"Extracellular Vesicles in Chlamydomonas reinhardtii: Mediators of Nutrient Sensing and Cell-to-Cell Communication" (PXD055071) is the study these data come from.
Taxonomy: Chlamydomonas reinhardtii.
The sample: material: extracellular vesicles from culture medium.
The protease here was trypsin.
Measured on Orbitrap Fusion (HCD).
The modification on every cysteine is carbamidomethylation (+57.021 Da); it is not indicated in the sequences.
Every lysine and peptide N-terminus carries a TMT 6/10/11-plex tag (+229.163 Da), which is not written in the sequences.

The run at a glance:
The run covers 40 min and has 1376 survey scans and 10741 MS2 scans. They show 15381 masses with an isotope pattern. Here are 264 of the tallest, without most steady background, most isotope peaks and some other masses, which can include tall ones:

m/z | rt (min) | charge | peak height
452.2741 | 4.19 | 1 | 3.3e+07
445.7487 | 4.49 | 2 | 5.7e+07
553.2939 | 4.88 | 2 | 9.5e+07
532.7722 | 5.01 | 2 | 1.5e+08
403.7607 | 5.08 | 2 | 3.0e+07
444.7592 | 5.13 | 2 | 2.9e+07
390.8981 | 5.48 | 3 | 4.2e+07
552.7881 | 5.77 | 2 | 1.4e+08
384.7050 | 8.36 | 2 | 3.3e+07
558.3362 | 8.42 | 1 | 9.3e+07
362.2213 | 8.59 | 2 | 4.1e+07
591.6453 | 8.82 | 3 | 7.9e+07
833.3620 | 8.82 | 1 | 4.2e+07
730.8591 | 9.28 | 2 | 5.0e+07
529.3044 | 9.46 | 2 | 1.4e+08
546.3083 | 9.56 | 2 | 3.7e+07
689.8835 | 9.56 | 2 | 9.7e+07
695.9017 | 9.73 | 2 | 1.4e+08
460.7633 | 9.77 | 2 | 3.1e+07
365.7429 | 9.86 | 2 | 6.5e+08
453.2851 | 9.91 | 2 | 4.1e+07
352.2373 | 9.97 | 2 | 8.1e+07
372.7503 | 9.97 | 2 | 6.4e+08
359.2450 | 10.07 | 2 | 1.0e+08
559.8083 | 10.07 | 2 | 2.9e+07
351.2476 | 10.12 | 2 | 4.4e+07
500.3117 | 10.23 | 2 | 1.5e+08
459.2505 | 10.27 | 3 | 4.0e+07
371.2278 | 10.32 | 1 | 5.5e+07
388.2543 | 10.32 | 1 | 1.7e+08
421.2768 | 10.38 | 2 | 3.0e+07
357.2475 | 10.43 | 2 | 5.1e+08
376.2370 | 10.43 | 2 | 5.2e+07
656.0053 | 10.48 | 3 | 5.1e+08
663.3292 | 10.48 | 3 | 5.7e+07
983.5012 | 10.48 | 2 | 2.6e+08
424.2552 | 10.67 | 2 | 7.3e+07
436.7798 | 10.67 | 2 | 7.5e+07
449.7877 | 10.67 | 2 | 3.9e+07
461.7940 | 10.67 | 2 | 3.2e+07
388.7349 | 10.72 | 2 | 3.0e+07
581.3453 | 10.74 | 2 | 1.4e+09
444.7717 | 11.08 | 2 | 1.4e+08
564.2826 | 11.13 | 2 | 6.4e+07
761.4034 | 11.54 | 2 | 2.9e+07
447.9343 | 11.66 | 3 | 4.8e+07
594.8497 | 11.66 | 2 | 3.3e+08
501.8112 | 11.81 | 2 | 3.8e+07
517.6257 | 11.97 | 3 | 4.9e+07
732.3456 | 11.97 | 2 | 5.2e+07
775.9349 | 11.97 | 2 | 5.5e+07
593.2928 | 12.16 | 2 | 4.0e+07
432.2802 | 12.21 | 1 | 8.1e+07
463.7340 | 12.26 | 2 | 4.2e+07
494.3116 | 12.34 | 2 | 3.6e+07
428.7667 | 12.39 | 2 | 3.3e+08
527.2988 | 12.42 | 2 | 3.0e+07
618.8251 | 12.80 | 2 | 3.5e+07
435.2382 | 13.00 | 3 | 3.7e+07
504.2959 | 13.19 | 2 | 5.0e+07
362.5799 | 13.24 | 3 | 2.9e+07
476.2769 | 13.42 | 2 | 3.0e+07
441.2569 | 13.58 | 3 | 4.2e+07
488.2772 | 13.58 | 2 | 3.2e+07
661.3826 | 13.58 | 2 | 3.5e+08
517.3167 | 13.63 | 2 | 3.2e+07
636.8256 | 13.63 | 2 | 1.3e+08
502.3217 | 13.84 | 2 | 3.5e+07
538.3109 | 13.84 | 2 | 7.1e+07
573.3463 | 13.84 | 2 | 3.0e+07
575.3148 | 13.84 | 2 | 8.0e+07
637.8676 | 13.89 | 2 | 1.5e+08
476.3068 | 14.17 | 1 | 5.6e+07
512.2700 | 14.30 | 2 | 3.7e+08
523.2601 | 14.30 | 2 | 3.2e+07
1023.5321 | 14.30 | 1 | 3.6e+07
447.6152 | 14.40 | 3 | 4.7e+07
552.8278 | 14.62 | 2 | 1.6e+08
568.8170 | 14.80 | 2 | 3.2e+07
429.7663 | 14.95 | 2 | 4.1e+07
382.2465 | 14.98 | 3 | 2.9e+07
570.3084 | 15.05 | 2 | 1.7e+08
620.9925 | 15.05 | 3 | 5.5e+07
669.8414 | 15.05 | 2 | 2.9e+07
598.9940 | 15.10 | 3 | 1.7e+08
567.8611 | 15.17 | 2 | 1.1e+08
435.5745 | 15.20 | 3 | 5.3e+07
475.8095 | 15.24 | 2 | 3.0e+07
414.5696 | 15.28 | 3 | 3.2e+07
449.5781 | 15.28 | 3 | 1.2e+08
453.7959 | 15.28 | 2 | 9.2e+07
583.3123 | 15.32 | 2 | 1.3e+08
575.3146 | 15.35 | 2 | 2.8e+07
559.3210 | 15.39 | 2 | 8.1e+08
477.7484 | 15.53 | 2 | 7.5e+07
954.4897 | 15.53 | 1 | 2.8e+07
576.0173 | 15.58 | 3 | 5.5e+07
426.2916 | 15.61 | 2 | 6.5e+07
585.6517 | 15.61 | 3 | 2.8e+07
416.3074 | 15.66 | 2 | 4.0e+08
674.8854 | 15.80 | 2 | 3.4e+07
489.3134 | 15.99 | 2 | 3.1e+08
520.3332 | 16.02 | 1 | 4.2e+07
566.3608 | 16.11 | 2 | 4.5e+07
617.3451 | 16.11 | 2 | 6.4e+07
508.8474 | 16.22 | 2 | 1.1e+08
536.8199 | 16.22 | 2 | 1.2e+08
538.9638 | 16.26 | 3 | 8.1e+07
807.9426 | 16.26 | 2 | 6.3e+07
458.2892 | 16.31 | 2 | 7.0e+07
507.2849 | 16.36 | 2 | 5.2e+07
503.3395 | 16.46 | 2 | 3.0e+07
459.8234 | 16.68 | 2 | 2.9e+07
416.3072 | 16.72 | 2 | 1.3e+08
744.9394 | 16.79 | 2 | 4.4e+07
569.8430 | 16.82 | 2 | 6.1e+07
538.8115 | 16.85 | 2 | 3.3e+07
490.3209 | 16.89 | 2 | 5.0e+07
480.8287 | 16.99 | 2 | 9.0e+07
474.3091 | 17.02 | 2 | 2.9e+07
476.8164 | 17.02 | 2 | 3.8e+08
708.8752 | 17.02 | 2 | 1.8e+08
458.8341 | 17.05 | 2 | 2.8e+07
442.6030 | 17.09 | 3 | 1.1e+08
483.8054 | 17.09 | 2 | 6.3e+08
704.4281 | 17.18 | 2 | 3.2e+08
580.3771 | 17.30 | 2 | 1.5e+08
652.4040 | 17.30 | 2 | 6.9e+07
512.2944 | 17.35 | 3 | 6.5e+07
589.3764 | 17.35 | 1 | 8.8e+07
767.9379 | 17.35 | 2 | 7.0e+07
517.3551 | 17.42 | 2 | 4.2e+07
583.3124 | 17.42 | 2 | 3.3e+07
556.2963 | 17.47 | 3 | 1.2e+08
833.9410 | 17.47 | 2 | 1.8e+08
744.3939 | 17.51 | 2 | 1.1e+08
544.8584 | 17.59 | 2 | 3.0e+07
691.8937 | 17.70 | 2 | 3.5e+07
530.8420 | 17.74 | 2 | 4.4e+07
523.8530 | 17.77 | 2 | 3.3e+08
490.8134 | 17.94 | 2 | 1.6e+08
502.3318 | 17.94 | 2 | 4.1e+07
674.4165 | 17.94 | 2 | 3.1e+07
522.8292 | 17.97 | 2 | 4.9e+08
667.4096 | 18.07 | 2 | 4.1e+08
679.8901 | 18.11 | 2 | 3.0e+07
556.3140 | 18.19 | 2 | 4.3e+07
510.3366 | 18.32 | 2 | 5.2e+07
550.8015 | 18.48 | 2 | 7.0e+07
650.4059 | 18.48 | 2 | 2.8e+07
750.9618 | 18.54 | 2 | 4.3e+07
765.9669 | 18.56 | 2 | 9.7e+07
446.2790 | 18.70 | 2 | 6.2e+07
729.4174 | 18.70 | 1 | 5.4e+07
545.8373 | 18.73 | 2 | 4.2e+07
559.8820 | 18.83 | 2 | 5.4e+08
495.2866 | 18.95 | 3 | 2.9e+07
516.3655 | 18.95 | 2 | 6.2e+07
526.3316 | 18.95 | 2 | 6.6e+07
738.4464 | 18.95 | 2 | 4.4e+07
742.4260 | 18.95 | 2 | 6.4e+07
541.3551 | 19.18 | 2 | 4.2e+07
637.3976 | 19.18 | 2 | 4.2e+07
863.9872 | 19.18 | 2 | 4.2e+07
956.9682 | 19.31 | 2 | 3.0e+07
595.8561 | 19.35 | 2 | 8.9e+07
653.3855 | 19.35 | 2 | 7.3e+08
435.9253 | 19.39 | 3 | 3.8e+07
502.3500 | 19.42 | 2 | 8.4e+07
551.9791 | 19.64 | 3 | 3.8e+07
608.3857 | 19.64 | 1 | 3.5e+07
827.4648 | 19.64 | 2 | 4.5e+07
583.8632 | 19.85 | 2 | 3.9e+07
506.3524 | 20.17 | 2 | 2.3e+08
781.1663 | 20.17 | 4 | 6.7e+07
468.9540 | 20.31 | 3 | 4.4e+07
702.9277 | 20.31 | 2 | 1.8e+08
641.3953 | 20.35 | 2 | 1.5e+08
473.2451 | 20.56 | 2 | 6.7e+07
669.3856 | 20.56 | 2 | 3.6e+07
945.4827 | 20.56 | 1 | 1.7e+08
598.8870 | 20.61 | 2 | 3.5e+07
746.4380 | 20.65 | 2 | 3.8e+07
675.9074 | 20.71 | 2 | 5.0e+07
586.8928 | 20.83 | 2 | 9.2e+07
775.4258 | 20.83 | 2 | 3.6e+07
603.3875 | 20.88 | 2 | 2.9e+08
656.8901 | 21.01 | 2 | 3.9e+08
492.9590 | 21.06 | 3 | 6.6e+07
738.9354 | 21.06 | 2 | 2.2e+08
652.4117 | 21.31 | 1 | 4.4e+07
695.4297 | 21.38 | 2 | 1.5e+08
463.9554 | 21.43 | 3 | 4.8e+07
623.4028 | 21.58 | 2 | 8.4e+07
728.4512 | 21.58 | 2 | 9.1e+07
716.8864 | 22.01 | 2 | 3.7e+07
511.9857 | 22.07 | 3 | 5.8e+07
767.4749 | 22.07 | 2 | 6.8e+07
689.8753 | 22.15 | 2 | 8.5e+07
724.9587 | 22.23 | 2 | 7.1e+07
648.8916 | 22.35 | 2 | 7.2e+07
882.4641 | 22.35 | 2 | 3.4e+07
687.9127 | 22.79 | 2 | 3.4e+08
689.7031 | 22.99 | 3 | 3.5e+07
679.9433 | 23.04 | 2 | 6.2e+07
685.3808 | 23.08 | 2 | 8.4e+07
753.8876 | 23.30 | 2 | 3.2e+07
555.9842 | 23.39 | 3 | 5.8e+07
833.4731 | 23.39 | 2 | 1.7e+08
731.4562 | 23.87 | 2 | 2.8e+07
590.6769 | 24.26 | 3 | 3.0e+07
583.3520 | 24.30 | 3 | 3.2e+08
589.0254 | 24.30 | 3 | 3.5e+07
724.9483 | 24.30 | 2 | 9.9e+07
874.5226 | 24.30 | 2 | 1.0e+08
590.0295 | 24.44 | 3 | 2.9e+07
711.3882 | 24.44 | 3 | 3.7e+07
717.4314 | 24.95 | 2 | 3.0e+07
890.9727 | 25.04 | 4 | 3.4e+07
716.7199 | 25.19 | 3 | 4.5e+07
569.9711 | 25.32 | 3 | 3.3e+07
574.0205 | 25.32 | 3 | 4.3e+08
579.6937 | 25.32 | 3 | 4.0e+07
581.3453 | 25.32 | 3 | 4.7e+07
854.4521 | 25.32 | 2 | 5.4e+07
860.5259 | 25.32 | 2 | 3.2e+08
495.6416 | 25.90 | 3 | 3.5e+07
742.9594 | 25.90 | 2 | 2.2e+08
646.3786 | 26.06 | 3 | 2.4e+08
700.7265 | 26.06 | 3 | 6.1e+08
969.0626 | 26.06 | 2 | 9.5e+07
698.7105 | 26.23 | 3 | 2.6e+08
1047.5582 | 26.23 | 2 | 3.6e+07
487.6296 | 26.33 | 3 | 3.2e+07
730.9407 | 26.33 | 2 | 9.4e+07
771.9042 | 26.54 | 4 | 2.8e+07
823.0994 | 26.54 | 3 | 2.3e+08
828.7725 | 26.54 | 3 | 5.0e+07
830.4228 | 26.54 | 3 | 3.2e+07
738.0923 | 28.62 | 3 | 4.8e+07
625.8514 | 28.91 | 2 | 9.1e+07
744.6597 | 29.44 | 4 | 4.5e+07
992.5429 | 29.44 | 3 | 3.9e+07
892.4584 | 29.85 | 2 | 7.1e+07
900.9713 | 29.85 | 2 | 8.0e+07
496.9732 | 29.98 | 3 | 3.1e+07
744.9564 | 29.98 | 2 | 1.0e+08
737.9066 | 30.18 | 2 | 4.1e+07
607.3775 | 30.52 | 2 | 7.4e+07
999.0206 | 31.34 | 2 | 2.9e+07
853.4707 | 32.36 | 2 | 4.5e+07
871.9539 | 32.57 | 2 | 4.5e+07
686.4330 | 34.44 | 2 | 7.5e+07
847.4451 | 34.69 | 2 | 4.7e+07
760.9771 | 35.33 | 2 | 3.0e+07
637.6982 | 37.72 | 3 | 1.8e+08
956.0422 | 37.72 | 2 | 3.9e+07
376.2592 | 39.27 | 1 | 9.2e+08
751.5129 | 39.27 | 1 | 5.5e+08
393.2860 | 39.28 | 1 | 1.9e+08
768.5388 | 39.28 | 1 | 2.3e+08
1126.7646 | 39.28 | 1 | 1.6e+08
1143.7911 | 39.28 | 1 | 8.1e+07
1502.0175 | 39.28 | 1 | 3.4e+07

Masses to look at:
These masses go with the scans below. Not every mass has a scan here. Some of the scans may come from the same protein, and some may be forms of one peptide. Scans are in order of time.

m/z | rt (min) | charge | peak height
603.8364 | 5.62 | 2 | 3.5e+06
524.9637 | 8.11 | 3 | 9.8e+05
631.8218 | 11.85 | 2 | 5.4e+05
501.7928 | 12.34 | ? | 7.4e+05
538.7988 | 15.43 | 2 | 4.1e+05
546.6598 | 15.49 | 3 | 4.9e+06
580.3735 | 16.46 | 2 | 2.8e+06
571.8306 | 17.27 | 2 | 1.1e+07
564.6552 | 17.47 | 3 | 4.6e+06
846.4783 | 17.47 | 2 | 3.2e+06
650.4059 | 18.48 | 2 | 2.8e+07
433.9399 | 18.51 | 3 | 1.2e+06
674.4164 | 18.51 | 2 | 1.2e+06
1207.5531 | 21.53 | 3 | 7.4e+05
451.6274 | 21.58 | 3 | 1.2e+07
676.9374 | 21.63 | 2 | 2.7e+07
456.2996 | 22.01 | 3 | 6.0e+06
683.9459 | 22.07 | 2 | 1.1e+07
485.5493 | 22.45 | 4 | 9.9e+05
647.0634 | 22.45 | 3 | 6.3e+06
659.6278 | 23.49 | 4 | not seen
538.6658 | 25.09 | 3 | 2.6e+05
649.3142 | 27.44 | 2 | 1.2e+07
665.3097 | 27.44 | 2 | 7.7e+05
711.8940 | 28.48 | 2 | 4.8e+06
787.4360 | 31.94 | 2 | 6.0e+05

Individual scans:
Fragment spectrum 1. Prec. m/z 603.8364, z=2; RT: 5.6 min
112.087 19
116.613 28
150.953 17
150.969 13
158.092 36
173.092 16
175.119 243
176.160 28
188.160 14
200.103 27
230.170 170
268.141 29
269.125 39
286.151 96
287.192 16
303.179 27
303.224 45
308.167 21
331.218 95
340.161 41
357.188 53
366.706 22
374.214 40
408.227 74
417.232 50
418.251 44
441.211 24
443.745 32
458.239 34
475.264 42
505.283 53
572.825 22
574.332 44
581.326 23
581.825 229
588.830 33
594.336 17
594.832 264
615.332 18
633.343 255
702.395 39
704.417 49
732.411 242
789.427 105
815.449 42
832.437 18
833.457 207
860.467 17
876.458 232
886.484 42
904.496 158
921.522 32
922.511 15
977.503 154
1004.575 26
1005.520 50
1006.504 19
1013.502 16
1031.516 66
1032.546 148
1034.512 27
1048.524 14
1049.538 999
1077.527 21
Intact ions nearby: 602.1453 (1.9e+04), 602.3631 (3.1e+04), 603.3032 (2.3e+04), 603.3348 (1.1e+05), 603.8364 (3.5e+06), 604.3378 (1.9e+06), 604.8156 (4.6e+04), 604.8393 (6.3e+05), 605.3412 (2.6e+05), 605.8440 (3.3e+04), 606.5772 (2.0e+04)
Assignments: 112.087: R-NH3 immonium, 158.092: y1-NH3, 173.092: int(TA), 175.119: y1, 200.103: int(AQ), 230.170: cleaved tag, 286.151: y2-NH3, 303.179: y2, 303.224: a1, 331.218: b1, 357.188: y3-NH3, 374.214: y3, 418.251: b2, 458.239: y4-NH3, 475.264: y4, 505.283: b3, 574.332: y5, 594.832: parent-H2O^2, 615.332: b4-H2O, 633.343: b4, 702.395: y6, 704.417: a5, 732.411: b5, 789.427: y7, 815.449: b6-H2O, 833.457: b6, 876.458: y8, 886.484: b7-H2O, 904.496: b7, 1032.546: b8
Call: TSSQVTAQR - secure

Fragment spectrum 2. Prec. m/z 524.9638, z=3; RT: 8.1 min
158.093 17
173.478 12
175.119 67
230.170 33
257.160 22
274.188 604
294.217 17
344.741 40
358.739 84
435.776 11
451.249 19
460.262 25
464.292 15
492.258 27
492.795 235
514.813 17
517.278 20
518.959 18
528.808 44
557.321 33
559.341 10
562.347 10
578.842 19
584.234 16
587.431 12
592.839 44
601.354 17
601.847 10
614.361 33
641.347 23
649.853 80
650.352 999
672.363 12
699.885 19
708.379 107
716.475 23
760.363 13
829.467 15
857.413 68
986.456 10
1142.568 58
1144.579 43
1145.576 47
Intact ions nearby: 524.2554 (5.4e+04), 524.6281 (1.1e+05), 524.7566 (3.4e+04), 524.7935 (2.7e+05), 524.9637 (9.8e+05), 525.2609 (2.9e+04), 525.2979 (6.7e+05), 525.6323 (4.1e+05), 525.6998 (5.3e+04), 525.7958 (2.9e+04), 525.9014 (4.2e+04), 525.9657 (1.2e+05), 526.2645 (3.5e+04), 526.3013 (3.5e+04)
Assignments: 158.093: y1-NH3, 175.119: y1, 230.170: cleaved tag, 257.160: y2-NH3, 274.188: y2, 294.217: b1^2, 358.739: b2^2, 435.776: b4^2, 464.292: b5^2, 517.278: y5, 518.959: parent-H2O^3, 528.808: b6^2, 557.321: b7^2, 587.431: b1, 592.839: b8^2, 641.347: b9-H2O^2, 650.352: b9^2, 699.885: b10^2, 716.475: b2, 760.363: y8, 857.413: y9, 986.456: y10
Call: KEPGGEGADVR - secure

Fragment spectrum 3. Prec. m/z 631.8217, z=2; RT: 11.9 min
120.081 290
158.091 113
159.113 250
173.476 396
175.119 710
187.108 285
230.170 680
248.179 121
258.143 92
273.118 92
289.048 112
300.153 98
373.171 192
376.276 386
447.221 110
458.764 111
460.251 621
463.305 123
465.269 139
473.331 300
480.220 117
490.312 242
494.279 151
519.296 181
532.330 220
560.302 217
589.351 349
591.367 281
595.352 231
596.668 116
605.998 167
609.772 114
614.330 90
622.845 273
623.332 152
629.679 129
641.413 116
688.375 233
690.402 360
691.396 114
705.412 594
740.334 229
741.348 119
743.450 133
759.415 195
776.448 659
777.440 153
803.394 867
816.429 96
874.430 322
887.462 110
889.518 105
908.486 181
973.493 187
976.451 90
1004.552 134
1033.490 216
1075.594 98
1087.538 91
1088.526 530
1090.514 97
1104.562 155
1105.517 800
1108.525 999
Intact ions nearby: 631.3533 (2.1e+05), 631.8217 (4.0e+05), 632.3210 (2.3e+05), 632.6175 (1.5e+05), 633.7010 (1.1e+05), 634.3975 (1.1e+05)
Assignments: 158.091: y1-NH3, 175.119: y1, 230.170: cleaved tag, 273.118: y2-NH3, 447.221: b2, 460.251: y4, 480.220: y8-NH3^2, 560.302: b3, 803.394: b5, 816.429: y7, 874.430: b6, 973.493: b7, 976.451: y8, 1088.526: b8
Call: GCLQDAVDR - secure

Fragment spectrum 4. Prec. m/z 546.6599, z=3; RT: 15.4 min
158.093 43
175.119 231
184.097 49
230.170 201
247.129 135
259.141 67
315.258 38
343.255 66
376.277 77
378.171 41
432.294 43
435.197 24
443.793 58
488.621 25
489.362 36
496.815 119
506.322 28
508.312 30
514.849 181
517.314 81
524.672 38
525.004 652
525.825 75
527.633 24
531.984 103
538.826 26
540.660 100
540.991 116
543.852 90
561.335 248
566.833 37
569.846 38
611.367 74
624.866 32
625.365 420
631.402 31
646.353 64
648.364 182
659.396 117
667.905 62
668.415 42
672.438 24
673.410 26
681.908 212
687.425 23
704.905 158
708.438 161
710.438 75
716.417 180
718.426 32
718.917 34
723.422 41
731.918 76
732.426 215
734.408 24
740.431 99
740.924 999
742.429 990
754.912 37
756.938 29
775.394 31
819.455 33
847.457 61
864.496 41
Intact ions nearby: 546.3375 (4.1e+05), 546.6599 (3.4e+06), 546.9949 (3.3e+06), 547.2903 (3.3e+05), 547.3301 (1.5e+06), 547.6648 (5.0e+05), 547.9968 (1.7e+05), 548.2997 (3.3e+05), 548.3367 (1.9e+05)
Assignments: 158.093: y1-NH3, 175.119: y1, 230.170: cleaved tag, 259.141: y2-NH3, 315.258: a1, 343.255: b1, 432.294: b3^2, 496.815: b4^2, 506.322: b2, 517.314: y4, 540.660: parent-H2O^3, 540.991: parent-NH3^3, 561.335: b5^2, 566.833: y7^2, 625.365: b6^2, 646.353: y5, 648.364: y8^2, 681.908: b7^2, 723.422: b8-H2O^2, 732.426: b8^2, 775.394: y6
Call: LYKEEQITR - secure

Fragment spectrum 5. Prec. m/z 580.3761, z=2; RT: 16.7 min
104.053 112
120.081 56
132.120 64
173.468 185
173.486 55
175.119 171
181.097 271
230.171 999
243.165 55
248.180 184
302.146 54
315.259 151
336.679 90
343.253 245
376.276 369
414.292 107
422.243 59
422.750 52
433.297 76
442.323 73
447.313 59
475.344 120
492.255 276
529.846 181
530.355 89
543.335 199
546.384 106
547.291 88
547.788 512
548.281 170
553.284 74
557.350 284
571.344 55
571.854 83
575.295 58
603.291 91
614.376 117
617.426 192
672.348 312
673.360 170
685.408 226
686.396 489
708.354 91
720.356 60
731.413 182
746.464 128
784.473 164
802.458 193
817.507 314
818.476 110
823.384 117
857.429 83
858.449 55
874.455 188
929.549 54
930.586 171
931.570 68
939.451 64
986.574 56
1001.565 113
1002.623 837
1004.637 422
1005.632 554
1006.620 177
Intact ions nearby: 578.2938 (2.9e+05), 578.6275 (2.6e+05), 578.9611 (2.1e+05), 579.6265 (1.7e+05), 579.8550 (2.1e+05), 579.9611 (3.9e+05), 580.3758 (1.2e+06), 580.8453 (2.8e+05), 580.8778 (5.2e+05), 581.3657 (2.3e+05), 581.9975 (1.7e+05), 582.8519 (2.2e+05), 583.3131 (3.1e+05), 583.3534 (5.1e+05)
Assignments: 230.171: cleaved tag, 315.259: a1, 343.253: b1, 376.276: y1, 414.292: b2, 475.344: y2, 543.335: b3, 546.384: y3, 614.376: b4, 617.426: y4, 685.408: b5, 746.464: y5, 784.473: b6, 817.507: y6
Call: LAEAAVK - secure

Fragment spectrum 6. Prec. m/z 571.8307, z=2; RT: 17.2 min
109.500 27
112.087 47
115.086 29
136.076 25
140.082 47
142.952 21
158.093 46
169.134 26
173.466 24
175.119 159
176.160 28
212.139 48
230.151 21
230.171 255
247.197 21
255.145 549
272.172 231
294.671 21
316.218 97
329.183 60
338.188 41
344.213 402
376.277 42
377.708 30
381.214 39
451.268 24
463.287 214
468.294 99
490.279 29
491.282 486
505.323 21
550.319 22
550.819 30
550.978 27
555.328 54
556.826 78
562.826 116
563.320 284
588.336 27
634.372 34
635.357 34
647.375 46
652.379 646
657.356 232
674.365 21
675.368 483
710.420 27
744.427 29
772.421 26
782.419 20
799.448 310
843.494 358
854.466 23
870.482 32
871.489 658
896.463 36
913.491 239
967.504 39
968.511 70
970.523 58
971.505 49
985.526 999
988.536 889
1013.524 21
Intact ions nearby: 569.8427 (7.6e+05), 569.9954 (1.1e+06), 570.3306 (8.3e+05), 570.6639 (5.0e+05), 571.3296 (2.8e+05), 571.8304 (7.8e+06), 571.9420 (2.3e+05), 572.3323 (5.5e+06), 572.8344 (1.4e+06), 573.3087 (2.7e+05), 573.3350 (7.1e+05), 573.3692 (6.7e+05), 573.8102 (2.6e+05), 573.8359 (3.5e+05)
Assignments: 112.087: R-NH3 immonium, 158.093: y1-NH3, 175.119: y1, 230.171: cleaved tag, 255.145: y2-NH3, 272.172: y2, 316.218: a1, 344.213: b1, 381.214: int(PSPV), 451.268: y4-NH3, 463.287: a2, 468.294: y4, 491.282: b2, 555.328: y5, 562.826: parent-H2O^2, 563.320: parent-NH3^2, 588.336: b3, 634.372: y6-H2O, 635.357: y6-NH3, 647.375: a4, 652.379: y6, 657.356: b4-H2O, 675.368: b4, 744.427: a5, 772.421: b5, 782.419: y7-NH3, 799.448: y7, 843.494: a6, 854.466: b6-NH3, 871.489: b6
Call: NFPSPVPR - secure

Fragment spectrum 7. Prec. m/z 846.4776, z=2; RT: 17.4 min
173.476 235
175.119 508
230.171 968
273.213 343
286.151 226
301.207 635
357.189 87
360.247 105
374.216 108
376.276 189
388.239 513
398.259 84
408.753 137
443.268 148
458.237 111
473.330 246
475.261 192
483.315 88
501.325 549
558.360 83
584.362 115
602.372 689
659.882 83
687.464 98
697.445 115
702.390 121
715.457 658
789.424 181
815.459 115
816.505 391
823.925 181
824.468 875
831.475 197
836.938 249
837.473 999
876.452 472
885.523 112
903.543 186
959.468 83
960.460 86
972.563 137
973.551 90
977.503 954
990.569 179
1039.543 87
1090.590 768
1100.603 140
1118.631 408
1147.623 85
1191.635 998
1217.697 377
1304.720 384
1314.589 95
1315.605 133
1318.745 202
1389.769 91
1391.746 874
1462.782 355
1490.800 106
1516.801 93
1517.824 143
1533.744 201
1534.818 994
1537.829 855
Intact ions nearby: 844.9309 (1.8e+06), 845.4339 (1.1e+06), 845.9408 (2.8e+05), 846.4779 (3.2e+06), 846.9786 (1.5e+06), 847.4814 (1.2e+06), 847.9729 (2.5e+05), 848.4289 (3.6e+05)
Against scan 1, the neutral mass is about 485.28 Da heavier. Recurring here: that scan's y1, y3, y4, y6, y7 and y8. Shifted by that mass: that scan's b1 to 816.505 (b6 here), b2 to 903.543 (b7 here), b3 to 990.569 (b8 here), b4 to 1118.631 (b9 here), b5 to 1217.697 (b10 here).
Assignments: 175.119: y1, 230.171: cleaved tag, 273.213: a1, 286.151: y2-NH3, 301.207: b1, 357.189: y3-NH3, 360.247: a2, 374.216: y3, 388.239: b2, 458.237: y4-NH3, 473.330: a3, 475.261: y4, 483.315: b3-H2O, 501.325: b3, 584.362: b4-H2O, 602.372: b4, 687.464: a5, 697.445: b5-H2O, 702.390: y6, 715.457: b5, 789.424: y7, 816.505: b6, 837.473: parent-H2O^2, 876.452: y8, 885.523: b7-H2O, 903.543: b7, 972.563: b8-H2O, 977.503: y9, 990.569: b8, 1090.590: y10, 1118.631: b9, 1191.635: y11, 1217.697: b10, 1304.720: y12, 1318.745: b11, 1391.746: y13
Call: ASLTITSSQVTAQR - secure

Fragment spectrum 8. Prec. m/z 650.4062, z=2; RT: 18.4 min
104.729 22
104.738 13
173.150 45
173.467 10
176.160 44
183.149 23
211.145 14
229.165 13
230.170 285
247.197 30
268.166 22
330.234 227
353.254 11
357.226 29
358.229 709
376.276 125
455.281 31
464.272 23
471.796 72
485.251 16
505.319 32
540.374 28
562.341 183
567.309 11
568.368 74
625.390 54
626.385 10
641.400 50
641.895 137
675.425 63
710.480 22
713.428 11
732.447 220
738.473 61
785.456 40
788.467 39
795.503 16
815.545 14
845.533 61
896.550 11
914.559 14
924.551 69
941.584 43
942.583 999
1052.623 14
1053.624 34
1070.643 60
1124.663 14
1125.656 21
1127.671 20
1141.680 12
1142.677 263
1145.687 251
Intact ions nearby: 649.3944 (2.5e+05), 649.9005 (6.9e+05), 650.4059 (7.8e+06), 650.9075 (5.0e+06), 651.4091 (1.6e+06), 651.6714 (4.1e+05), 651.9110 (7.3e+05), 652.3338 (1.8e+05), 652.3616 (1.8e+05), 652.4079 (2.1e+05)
Assignments: 183.149: int(PL-CO), 211.145: int(PL), 230.170: cleaved tag, 268.166: int(PLG), 330.234: a1, 358.229: b1, 376.276: y1, 455.281: b2, 471.796: y7^2, 505.319: y2, 540.374: a3, 562.341: y3, 568.368: b3, 625.390: b4, 641.400: parent-H2O^2, 641.895: parent-NH3^2, 675.425: y4, 710.480: a5, 732.447: y5, 738.473: b5, 795.503: b6, 845.533: y6, 942.583: y7
Call: QPLGLGEK - secure

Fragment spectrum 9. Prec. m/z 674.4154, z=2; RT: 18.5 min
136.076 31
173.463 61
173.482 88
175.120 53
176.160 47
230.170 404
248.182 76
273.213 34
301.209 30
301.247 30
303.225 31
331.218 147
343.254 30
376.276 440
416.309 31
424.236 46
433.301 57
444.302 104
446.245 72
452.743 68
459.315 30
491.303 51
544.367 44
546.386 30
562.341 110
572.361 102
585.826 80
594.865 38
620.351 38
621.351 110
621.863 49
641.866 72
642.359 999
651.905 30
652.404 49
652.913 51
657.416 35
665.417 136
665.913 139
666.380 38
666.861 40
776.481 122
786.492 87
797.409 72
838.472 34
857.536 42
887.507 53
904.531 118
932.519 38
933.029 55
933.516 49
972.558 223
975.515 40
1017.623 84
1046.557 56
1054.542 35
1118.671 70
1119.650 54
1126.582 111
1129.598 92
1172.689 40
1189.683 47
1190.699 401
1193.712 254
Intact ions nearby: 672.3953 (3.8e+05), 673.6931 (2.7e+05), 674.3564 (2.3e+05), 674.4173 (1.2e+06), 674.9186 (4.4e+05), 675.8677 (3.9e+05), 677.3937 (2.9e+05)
Assignments: 230.170: cleaved tag, 303.225: a1, 331.218: b1, 376.276: y1, 416.309: a2, 444.302: b2, 491.303: y2, 544.367: a3, 562.341: y3, 572.361: b3, 657.416: y4-H2O, 665.417: parent-H2O^2, 665.913: parent-H2O^2 M+1, 786.492: b5, 857.536: b6, 887.507: y6-NH3, 904.531: y6, 972.558: b7, 1017.623: y7
Call: TIQTIADK - probable

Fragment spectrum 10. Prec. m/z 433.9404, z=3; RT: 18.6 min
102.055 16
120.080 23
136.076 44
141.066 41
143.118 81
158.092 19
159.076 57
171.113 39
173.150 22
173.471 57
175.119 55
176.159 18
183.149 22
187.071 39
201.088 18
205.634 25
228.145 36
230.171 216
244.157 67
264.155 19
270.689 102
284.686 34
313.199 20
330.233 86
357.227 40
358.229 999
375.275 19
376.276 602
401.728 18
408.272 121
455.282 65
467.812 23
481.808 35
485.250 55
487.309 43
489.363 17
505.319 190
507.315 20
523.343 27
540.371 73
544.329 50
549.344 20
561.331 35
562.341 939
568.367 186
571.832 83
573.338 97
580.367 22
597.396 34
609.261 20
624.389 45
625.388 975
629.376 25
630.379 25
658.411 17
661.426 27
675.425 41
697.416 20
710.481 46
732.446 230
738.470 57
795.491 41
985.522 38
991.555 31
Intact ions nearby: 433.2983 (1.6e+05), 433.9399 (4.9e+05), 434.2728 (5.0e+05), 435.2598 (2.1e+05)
The same neutral mass as scan 8, at another charge and at about the same time. The peaks in common include scan 8's b4, b5, b6, y1, y2, y3, y4 and y5.
Assignments: 102.055: E immonium, 143.118: int(LG-CO), 159.076: int(GE-CO), 171.113: int(LG), 187.071: int(GE), 230.171: cleaved tag, 244.157: y2-H2O^2, 330.233: a1, 358.229: b1, 376.276: y1, 455.282: b2, 487.309: y2-H2O, 505.319: y2, 540.371: a3, 544.329: y3-H2O, 562.341: y3, 568.367: b3, 597.396: a4, 625.388: b4, 675.425: y4, 710.481: a5, 732.446: y5, 738.470: b5, 795.491: b6
Call: QPLGLGEK - secure

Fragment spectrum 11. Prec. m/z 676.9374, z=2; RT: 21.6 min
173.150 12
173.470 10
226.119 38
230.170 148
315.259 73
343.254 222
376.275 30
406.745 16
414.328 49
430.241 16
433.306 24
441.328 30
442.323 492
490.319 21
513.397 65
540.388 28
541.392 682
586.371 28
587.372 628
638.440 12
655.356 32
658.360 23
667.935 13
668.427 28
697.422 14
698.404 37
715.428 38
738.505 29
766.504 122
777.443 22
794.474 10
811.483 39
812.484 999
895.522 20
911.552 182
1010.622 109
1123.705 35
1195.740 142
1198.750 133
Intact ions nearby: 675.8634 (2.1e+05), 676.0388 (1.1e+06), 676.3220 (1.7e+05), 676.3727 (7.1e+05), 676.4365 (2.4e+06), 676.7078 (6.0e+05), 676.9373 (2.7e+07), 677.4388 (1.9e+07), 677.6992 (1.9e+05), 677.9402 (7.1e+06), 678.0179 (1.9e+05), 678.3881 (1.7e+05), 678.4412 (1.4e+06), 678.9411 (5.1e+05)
Assignments: 226.119: int(PQ), 230.170: cleaved tag, 315.259: a1, 343.254: b1, 376.275: y1, 406.745: y6^2, 414.328: a2, 442.323: b2, 490.319: y3, 513.397: a3, 541.392: b3, 587.372: y4, 638.440: b4, 667.935: parent-H2O^2, 668.427: parent-NH3^2, 698.404: y5-NH3, 715.428: y5, 738.505: a5, 766.504: b5, 812.484: y6, 911.552: y7, 1010.622: y8
Call: LVVPQPGGK - secure

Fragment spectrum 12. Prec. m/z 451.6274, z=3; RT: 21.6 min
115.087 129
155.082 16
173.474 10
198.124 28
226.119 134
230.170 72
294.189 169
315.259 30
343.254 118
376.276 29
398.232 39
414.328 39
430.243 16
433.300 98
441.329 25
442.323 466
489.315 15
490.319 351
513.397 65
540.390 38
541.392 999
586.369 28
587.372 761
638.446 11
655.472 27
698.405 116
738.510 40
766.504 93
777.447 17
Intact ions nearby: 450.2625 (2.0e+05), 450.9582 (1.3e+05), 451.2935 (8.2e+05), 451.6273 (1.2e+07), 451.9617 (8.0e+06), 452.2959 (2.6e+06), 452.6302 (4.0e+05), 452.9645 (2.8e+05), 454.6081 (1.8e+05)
The same neutral mass as scan 11, at another charge and at about the same time. Recurring here: scan 11's b1, b2, b3, b4, b5, y1, y3 and y4.
Assignments: 155.082: int(PG), 198.124: int(PQ-CO), 226.119: int(PQ), 230.170: cleaved tag, 294.189: y4^2, 315.259: a1, 343.254: b1, 376.276: y1, 398.232: y6-NH3^2, 414.328: a2, 433.300: y2, 442.323: b2, 490.319: y3, 513.397: a3, 541.392: b3, 587.372: y4, 638.446: b4, 698.405: y5-NH3, 738.510: a5, 766.504: b5
Call: LVVPQPGGK - secure

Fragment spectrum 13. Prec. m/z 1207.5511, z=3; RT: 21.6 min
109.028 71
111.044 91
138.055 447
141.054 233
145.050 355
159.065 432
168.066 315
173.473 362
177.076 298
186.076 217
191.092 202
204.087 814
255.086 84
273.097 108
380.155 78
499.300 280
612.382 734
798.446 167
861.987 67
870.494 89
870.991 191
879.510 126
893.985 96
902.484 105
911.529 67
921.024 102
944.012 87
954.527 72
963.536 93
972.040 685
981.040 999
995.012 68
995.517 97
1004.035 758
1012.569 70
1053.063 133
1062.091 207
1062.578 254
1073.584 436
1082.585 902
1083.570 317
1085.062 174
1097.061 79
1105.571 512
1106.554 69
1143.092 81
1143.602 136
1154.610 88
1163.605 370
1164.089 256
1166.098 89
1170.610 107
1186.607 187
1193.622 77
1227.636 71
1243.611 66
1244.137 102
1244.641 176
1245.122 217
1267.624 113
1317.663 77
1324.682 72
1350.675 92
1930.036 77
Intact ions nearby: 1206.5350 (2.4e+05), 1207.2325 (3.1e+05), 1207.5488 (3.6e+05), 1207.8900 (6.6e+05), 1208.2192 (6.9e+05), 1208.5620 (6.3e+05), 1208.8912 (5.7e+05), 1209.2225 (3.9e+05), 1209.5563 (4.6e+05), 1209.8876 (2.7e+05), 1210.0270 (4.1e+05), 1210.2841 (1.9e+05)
Assignments: no ion series assigned
Call: unassigned

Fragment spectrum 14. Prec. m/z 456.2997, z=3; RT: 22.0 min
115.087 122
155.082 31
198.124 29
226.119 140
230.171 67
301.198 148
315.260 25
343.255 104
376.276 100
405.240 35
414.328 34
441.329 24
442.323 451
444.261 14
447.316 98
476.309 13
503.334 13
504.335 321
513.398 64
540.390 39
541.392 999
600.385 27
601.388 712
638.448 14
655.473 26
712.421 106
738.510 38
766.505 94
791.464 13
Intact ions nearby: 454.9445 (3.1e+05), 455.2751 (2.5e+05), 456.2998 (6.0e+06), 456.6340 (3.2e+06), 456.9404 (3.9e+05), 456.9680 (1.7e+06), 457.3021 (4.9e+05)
Assignments: 155.082: int(PG), 198.124: int(PQ-CO), 226.119: int(PQ), 230.171: cleaved tag, 301.198: y4^2, 315.260: a1, 343.255: b1, 376.276: y1, 405.240: y6-NH3^2, 414.328: a2, 442.323: b2, 447.316: y2, 504.335: y3, 513.398: a3, 541.392: b3, 601.388: y4, 638.448: b4, 712.421: y5-NH3, 738.510: a5, 766.505: b5
Call: LVVPQPGAK - secure

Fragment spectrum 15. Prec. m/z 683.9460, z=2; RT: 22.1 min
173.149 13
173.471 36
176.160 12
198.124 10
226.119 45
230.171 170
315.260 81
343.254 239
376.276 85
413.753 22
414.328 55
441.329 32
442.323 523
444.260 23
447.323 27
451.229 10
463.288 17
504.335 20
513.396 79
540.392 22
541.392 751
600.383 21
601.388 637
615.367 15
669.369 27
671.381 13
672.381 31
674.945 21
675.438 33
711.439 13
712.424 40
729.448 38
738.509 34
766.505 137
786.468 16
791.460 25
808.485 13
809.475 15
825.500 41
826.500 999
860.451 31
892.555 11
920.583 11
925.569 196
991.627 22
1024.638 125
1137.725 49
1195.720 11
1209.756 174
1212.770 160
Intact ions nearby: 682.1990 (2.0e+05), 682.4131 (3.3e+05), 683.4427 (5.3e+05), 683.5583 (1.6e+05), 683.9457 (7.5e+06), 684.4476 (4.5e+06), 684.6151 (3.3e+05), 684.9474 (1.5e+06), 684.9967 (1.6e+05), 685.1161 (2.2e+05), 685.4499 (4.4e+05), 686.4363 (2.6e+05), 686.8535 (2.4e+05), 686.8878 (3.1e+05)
The same neutral mass as scan 14, at another charge and at about the same time. Recurring here: scan 14's b1, b2, b3, b5, y1, y3 and y4.
Assignments: 198.124: int(PQ-CO), 226.119: int(PQ), 230.171: cleaved tag, 315.260: a1, 343.254: b1, 376.276: y1, 413.753: y6^2, 414.328: a2, 442.323: b2, 451.229: int(PQPGA), 463.288: y7^2, 504.335: y3, 513.396: a3, 541.392: b3, 601.388: y4, 674.945: parent-H2O^2, 675.438: parent-NH3^2, 712.424: y5-NH3, 729.448: y5, 738.509: a5, 766.505: b5, 809.475: y6-NH3, 826.500: y6, 920.583: b7, 925.569: y7, 1024.638: y8
Call: LVVPQPGAK - secure

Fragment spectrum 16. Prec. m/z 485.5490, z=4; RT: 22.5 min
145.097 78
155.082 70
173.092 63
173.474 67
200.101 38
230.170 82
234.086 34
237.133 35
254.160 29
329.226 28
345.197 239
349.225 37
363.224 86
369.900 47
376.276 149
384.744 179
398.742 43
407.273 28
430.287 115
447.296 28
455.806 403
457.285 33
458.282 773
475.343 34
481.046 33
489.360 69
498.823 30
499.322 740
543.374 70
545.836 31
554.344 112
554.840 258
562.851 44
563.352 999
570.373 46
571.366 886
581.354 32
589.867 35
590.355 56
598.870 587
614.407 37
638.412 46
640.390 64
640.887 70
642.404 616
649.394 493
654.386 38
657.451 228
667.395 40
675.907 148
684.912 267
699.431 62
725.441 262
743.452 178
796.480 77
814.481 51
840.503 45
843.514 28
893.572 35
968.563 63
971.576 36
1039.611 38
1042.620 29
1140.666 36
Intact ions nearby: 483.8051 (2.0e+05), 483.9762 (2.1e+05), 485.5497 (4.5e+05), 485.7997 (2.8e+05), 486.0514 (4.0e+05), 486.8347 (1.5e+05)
Assignments: 145.097: int(AT-CO), 155.082: int(AT-H2O), 173.092: int(AT), 200.101: int(AQ), 230.170: cleaved tag, 254.160: int(PR), 329.226: y4^2, 345.197: b1, 376.276: y1, 430.287: a2, 447.296: y6-NH3^2, 455.806: y6^2, 458.282: b2, 481.046: parent-H2O^4, 489.360: y2, 499.322: y7^2, 543.374: a3, 554.344: y8-H2O^2, 554.840: y8-NH3^2, 563.352: y8^2, 571.366: b3, 589.867: y9-H2O^2, 590.355: y9-NH3^2, 598.870: y9^2, 614.407: a4, 640.390: y10-H2O^2, 640.887: y10-H2O^2 M+1, 642.404: b4, 649.394: y10^2, 657.451: y4, 675.907: y11-H2O^2, 684.912: y11^2, 725.441: b5-H2O, 743.452: b5, 796.480: b6-H2O, 814.481: b6, 893.572: y6-NH3
Call: DLLATAQSPRPALK - secure

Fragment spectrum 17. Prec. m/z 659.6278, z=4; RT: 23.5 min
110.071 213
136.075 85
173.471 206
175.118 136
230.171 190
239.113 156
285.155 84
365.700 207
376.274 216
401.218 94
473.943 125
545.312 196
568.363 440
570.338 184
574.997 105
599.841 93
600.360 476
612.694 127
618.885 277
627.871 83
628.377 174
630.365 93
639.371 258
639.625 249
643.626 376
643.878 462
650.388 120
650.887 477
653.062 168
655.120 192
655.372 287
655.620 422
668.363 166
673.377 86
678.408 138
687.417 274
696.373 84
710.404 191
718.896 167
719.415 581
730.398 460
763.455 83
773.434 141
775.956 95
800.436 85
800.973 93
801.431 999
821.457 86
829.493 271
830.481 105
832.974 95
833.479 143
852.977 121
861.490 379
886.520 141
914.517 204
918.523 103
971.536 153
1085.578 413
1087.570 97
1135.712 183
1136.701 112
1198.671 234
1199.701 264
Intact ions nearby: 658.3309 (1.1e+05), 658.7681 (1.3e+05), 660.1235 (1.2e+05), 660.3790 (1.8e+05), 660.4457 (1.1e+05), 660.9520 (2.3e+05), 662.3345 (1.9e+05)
Assignments: 110.071: H immonium, 175.118: y1, 230.171: cleaved tag, 239.113: int(HT), 285.155: int(LGN), 545.312: b3, 568.363: y8-CH4SO^2, 600.360: y8^2, 618.885: y9-CH4SO^2, 643.626: parent-CH4SO^4, 643.878: parent-CH4SO^4 M+1, 650.887: y9^2, 655.120: parent-H2O^4, 655.372: parent-NH3^4, 655.620: parent-NH3^4 M+1, 668.363: b11^2, 673.377: b4, 687.417: y10-CH4SO^2, 710.404: y10-H2O^2, 718.896: b12^2, 719.415: y10^2, 730.398: b5, 773.434: a6, 775.956: y11^2, 800.973: y12-CH4SO^2, 801.431: b6, 829.493: y13-CH4SO^2, 832.974: y12^2, 833.479: y12^2 M+1, 852.977: y13-NH3^2, 861.490: y13^2, 886.520: a7, 914.517: b7, 971.536: b8, 1085.578: b9, 1135.712: y8-CH4SO, 1198.671: b10, 1199.701: y8
Call: LSDQGALGNIHTPIM[Oxidation]VKPNR - secure

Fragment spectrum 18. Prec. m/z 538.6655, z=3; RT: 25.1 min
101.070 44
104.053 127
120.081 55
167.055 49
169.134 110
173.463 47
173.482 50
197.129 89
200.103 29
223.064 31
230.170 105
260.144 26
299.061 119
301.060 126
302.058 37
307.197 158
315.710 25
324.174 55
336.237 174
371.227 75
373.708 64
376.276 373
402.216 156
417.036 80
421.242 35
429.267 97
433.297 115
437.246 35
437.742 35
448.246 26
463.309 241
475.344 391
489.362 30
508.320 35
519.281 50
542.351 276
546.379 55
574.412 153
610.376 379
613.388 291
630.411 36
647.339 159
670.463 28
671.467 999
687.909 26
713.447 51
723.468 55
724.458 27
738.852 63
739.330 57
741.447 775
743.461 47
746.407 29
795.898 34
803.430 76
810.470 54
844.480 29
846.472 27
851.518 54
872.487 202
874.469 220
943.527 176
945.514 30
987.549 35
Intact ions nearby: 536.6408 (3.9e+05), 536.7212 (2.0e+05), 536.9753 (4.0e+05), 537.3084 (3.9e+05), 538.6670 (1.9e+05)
Assignments: 101.070: Q immonium, 104.053: M immonium, 169.134: int(PV-CO), 197.129: int(PV), 200.103: int(AQ), 230.170: cleaved tag, 336.237: y4^2, 376.276: y1, 429.267: b2, 475.344: y2, 542.351: b3, 574.412: y3, 613.388: b4, 671.467: y4, 713.447: a5, 741.447: b5, 872.487: b6, 943.527: b7
Call: AQLAQMAPVVK - secure

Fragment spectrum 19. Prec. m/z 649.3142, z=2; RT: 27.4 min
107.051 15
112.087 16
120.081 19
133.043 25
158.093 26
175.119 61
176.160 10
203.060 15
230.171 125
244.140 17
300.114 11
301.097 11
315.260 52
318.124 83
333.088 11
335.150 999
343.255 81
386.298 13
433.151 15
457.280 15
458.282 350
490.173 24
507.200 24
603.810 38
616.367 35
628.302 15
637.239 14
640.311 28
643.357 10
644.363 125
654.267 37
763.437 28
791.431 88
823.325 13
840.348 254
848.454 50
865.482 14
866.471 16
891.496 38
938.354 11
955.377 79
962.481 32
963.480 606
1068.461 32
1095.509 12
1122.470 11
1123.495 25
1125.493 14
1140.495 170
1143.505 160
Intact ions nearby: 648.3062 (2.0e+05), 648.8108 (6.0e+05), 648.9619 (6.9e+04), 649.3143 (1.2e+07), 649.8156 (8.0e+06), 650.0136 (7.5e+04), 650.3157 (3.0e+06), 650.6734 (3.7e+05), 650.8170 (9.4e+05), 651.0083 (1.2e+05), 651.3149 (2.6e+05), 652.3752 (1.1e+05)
Assignments: 112.087: R-NH3 immonium, 120.081: F immonium, 133.043: C(cam) immonium, 158.093: y1-NH3, 175.119: y1, 230.171: cleaved tag, 315.260: a1, 318.124: y2-NH3, 333.088: int(GDC), 335.150: y2, 343.255: b1, 433.151: y3-NH3, 458.282: b2, 490.173: y4-NH3, 507.200: y4, 616.367: a3, 637.239: y5-NH3, 640.311: parent-H2O^2, 644.363: b3, 654.267: y5, 763.437: a4, 791.431: b4, 823.325: y6-NH3, 840.348: y6, 848.454: b5, 938.354: y7-NH3, 955.377: y7, 963.480: b6
Call: LDWFGDCR - secure

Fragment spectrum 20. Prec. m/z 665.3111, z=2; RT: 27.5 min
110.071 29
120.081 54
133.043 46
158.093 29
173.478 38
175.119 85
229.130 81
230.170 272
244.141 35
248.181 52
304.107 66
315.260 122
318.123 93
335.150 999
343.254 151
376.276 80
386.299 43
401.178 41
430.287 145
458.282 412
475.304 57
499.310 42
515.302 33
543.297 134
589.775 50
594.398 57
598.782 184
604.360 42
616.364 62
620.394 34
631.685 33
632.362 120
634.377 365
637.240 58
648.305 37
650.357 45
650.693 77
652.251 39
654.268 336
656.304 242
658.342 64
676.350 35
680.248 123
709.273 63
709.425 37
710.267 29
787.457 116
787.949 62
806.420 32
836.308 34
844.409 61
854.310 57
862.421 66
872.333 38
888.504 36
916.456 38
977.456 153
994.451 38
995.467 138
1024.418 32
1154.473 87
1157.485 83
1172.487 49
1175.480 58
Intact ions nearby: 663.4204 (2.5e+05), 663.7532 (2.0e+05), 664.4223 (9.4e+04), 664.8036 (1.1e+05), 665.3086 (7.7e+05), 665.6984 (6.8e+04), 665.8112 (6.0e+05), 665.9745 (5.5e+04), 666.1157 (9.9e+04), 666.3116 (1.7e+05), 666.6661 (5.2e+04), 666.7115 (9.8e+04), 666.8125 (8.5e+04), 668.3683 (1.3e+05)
Relative to scan 19, the neutral mass is about 31.99 Da heavier. The peaks in common include that scan's b1, b2, y1, y2 and y5. Shifted by that mass: scan 19's b3 to 676.350, b6 to 995.467, y6 to 872.333.
Assignments: 120.081: F immonium, 133.043: C(cam) immonium, 158.093: y1-NH3, 175.119: y1, 230.170: cleaved tag, 315.260: a1, 318.123: y2-NH3, 335.150: y2, 343.254: b1, 430.287: a2, 458.282: b2, 637.240: y5-NH3, 654.268: y5, 656.304: parent-H2O^2, 658.342: b3-H2O, 676.350: b3, 872.333: y6, 977.456: b6-H2O, 995.467: b6
Call: LDW[Dioxidation]FGDCR - probable

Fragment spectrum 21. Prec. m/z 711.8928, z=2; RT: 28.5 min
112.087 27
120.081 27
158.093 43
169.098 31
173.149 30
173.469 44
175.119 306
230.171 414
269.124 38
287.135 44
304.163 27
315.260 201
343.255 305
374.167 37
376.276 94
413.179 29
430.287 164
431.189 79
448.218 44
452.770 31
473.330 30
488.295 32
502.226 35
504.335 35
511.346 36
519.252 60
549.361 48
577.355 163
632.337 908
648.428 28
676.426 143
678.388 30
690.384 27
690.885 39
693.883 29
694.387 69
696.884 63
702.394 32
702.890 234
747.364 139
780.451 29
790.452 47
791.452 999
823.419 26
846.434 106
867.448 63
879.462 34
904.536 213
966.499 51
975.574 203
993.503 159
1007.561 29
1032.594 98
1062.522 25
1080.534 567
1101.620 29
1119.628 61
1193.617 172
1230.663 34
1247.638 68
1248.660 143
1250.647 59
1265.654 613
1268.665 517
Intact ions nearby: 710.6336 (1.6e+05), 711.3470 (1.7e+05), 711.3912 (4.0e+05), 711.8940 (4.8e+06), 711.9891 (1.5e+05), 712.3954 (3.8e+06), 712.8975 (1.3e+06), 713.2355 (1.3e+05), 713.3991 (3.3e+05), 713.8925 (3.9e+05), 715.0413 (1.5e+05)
Assignments: 112.087: R-NH3 immonium, 120.081: F immonium, 158.093: y1-NH3, 175.119: y1, 230.171: cleaved tag, 287.135: y2-NH3, 304.163: y2, 315.260: a1, 343.255: b1, 374.167: y3-NH3, 430.287: b2, 431.189: y4-NH3, 448.218: y4, 502.226: y5-NH3, 519.252: y5, 549.361: a3, 577.355: b3, 632.337: y6, 648.428: a4, 676.426: b4, 702.890: parent-H2O^2, 747.364: y7, 791.452: b5, 846.434: y8, 904.536: b6, 975.574: b7, 993.503: y9, 1032.594: b8, 1062.522: y10-H2O, 1080.534: y10, 1101.620: b9-H2O, 1119.628: b9, 1230.663: b10-H2O, 1248.660: b10
Call: LSFVDLAGSER - secure

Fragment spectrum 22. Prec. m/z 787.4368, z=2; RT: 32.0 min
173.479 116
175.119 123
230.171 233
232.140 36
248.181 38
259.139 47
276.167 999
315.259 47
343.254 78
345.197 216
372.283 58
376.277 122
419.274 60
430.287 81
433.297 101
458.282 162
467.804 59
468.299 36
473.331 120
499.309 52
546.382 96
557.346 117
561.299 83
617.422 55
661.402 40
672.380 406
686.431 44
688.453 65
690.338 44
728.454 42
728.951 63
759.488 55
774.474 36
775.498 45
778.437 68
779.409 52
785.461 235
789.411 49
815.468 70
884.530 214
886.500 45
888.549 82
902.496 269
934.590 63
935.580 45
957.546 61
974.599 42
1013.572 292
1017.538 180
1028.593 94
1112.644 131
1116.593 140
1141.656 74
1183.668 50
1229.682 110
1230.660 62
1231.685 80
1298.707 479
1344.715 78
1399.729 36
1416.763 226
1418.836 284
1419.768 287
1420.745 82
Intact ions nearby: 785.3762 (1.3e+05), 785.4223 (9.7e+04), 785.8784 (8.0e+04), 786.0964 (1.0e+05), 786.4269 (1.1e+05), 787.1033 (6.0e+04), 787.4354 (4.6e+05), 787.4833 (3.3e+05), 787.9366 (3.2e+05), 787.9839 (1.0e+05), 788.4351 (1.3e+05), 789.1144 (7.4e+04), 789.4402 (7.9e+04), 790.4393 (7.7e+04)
Assignments: 175.119: y1, 230.171: cleaved tag, 259.139: y2-NH3, 276.167: y2, 345.197: b1, 430.287: a2, 458.282: b2, 557.346: b3, 561.299: y5, 672.380: b4, 690.338: y6, 778.437: parent-H2O^2, 785.461: b5, 789.411: y7, 884.530: b6, 902.496: y8, 1013.572: b7, 1112.644: b8, 1116.593: y10, 1183.668: b9, 1229.682: y11, 1298.707: b10
Call: DIVDLVEVADTR - secure

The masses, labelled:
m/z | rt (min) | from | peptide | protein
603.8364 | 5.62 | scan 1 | TSSQVTAQR | Uncharacterized protein (A0A2K3CXM6)
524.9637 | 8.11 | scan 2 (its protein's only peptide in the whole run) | KEPGGEGADVR | Uncharacterized protein (A0A2K3E355) (rests on one peptide)
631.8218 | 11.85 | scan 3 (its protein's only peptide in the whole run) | GCLQDAVDR | Protein kinase domain-containing protein (A0A2K3DA80) (rests on one peptide)
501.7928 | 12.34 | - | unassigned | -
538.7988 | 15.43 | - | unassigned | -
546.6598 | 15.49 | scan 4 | LYKEEQITR | Uncharacterized protein (A0A2K3DNX1)
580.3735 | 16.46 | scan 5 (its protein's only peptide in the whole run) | LAEAAVK | glutamate-5-semialdehyde dehydrogenase (A0A2K3DVH9) (rests on one peptide)
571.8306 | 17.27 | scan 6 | NFPSPVPR | a variant or close relative of Uncharacterized protein (A0A2K3CXM6)
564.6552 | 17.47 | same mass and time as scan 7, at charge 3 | ASLTITSSQVTAQR | Uncharacterized protein (A0A2K3CXM6)
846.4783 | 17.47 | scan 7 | ASLTITSSQVTAQR | Uncharacterized protein (A0A2K3CXM6)
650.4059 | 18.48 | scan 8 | QPLGLGEK | Uncharacterized protein (A0A2K3CXM6)
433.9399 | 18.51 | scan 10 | QPLGLGEK | Uncharacterized protein (A0A2K3CXM6)
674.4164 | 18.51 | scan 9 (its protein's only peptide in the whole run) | TIQTIADK | Methionine aminopeptidase (A8J8C1) (rests on one peptide)
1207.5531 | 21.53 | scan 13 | unassigned | -
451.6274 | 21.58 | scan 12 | LVVPQPGGK | Uncharacterized protein (A0A2K3CXM6)
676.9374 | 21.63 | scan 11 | LVVPQPGGK | Uncharacterized protein (A0A2K3CXM6)
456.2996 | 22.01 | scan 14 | LVVPQPGAK | a variant or close relative of Uncharacterized protein (A0A2K3CXM6)
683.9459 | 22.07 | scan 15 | LVVPQPGAK | a variant or close relative of Uncharacterized protein (A0A2K3CXM6)
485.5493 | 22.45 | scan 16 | DLLATAQSPRPALK | Uncharacterized protein (A0A2K3CXM6)
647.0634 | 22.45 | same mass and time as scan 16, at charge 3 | DLLATAQSPRPALK | Uncharacterized protein (A0A2K3CXM6)
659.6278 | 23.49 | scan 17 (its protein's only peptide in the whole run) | LSDQGALGNIHTPIM[Oxidation]VKPNR | Hydroxyproline-rich cell wall protein (A0A2K3CPW4) (rests on one peptide)
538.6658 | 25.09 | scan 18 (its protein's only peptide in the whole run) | AQLAQMAPVVK | GPR1/FUN34/yaaH family protein (A0A2K3CP17) (rests on one peptide)
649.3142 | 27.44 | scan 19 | LDWFGDCR | Uncharacterized protein (A0A2K3CXM6)
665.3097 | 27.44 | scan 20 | LDW[Dioxidation]FGDCR | Uncharacterized protein (A0A2K3CXM6)
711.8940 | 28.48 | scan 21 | LSFVDLAGSER | Uncharacterized protein (A0A2K3DNX1)
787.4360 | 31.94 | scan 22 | DIVDLVEVADTR | Uncharacterized protein (A0A2K3DNX1)

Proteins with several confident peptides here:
- Scans 1, 6, 7, 8, 10, 11, 12, 14, 15, 16, 19 and 20: 8 peptides of Uncharacterized protein (CHLRE_14g616700v5, A0A2K3CXM6) or of its close relatives.
- Scans 4, 21 and 22: 3 peptides of Uncharacterized protein (CHLRE_06g278125v5, A0A2K3DNX1). These scans cover residues 831-839, 1083-1093 and 1216-1227 of its 1238 residues.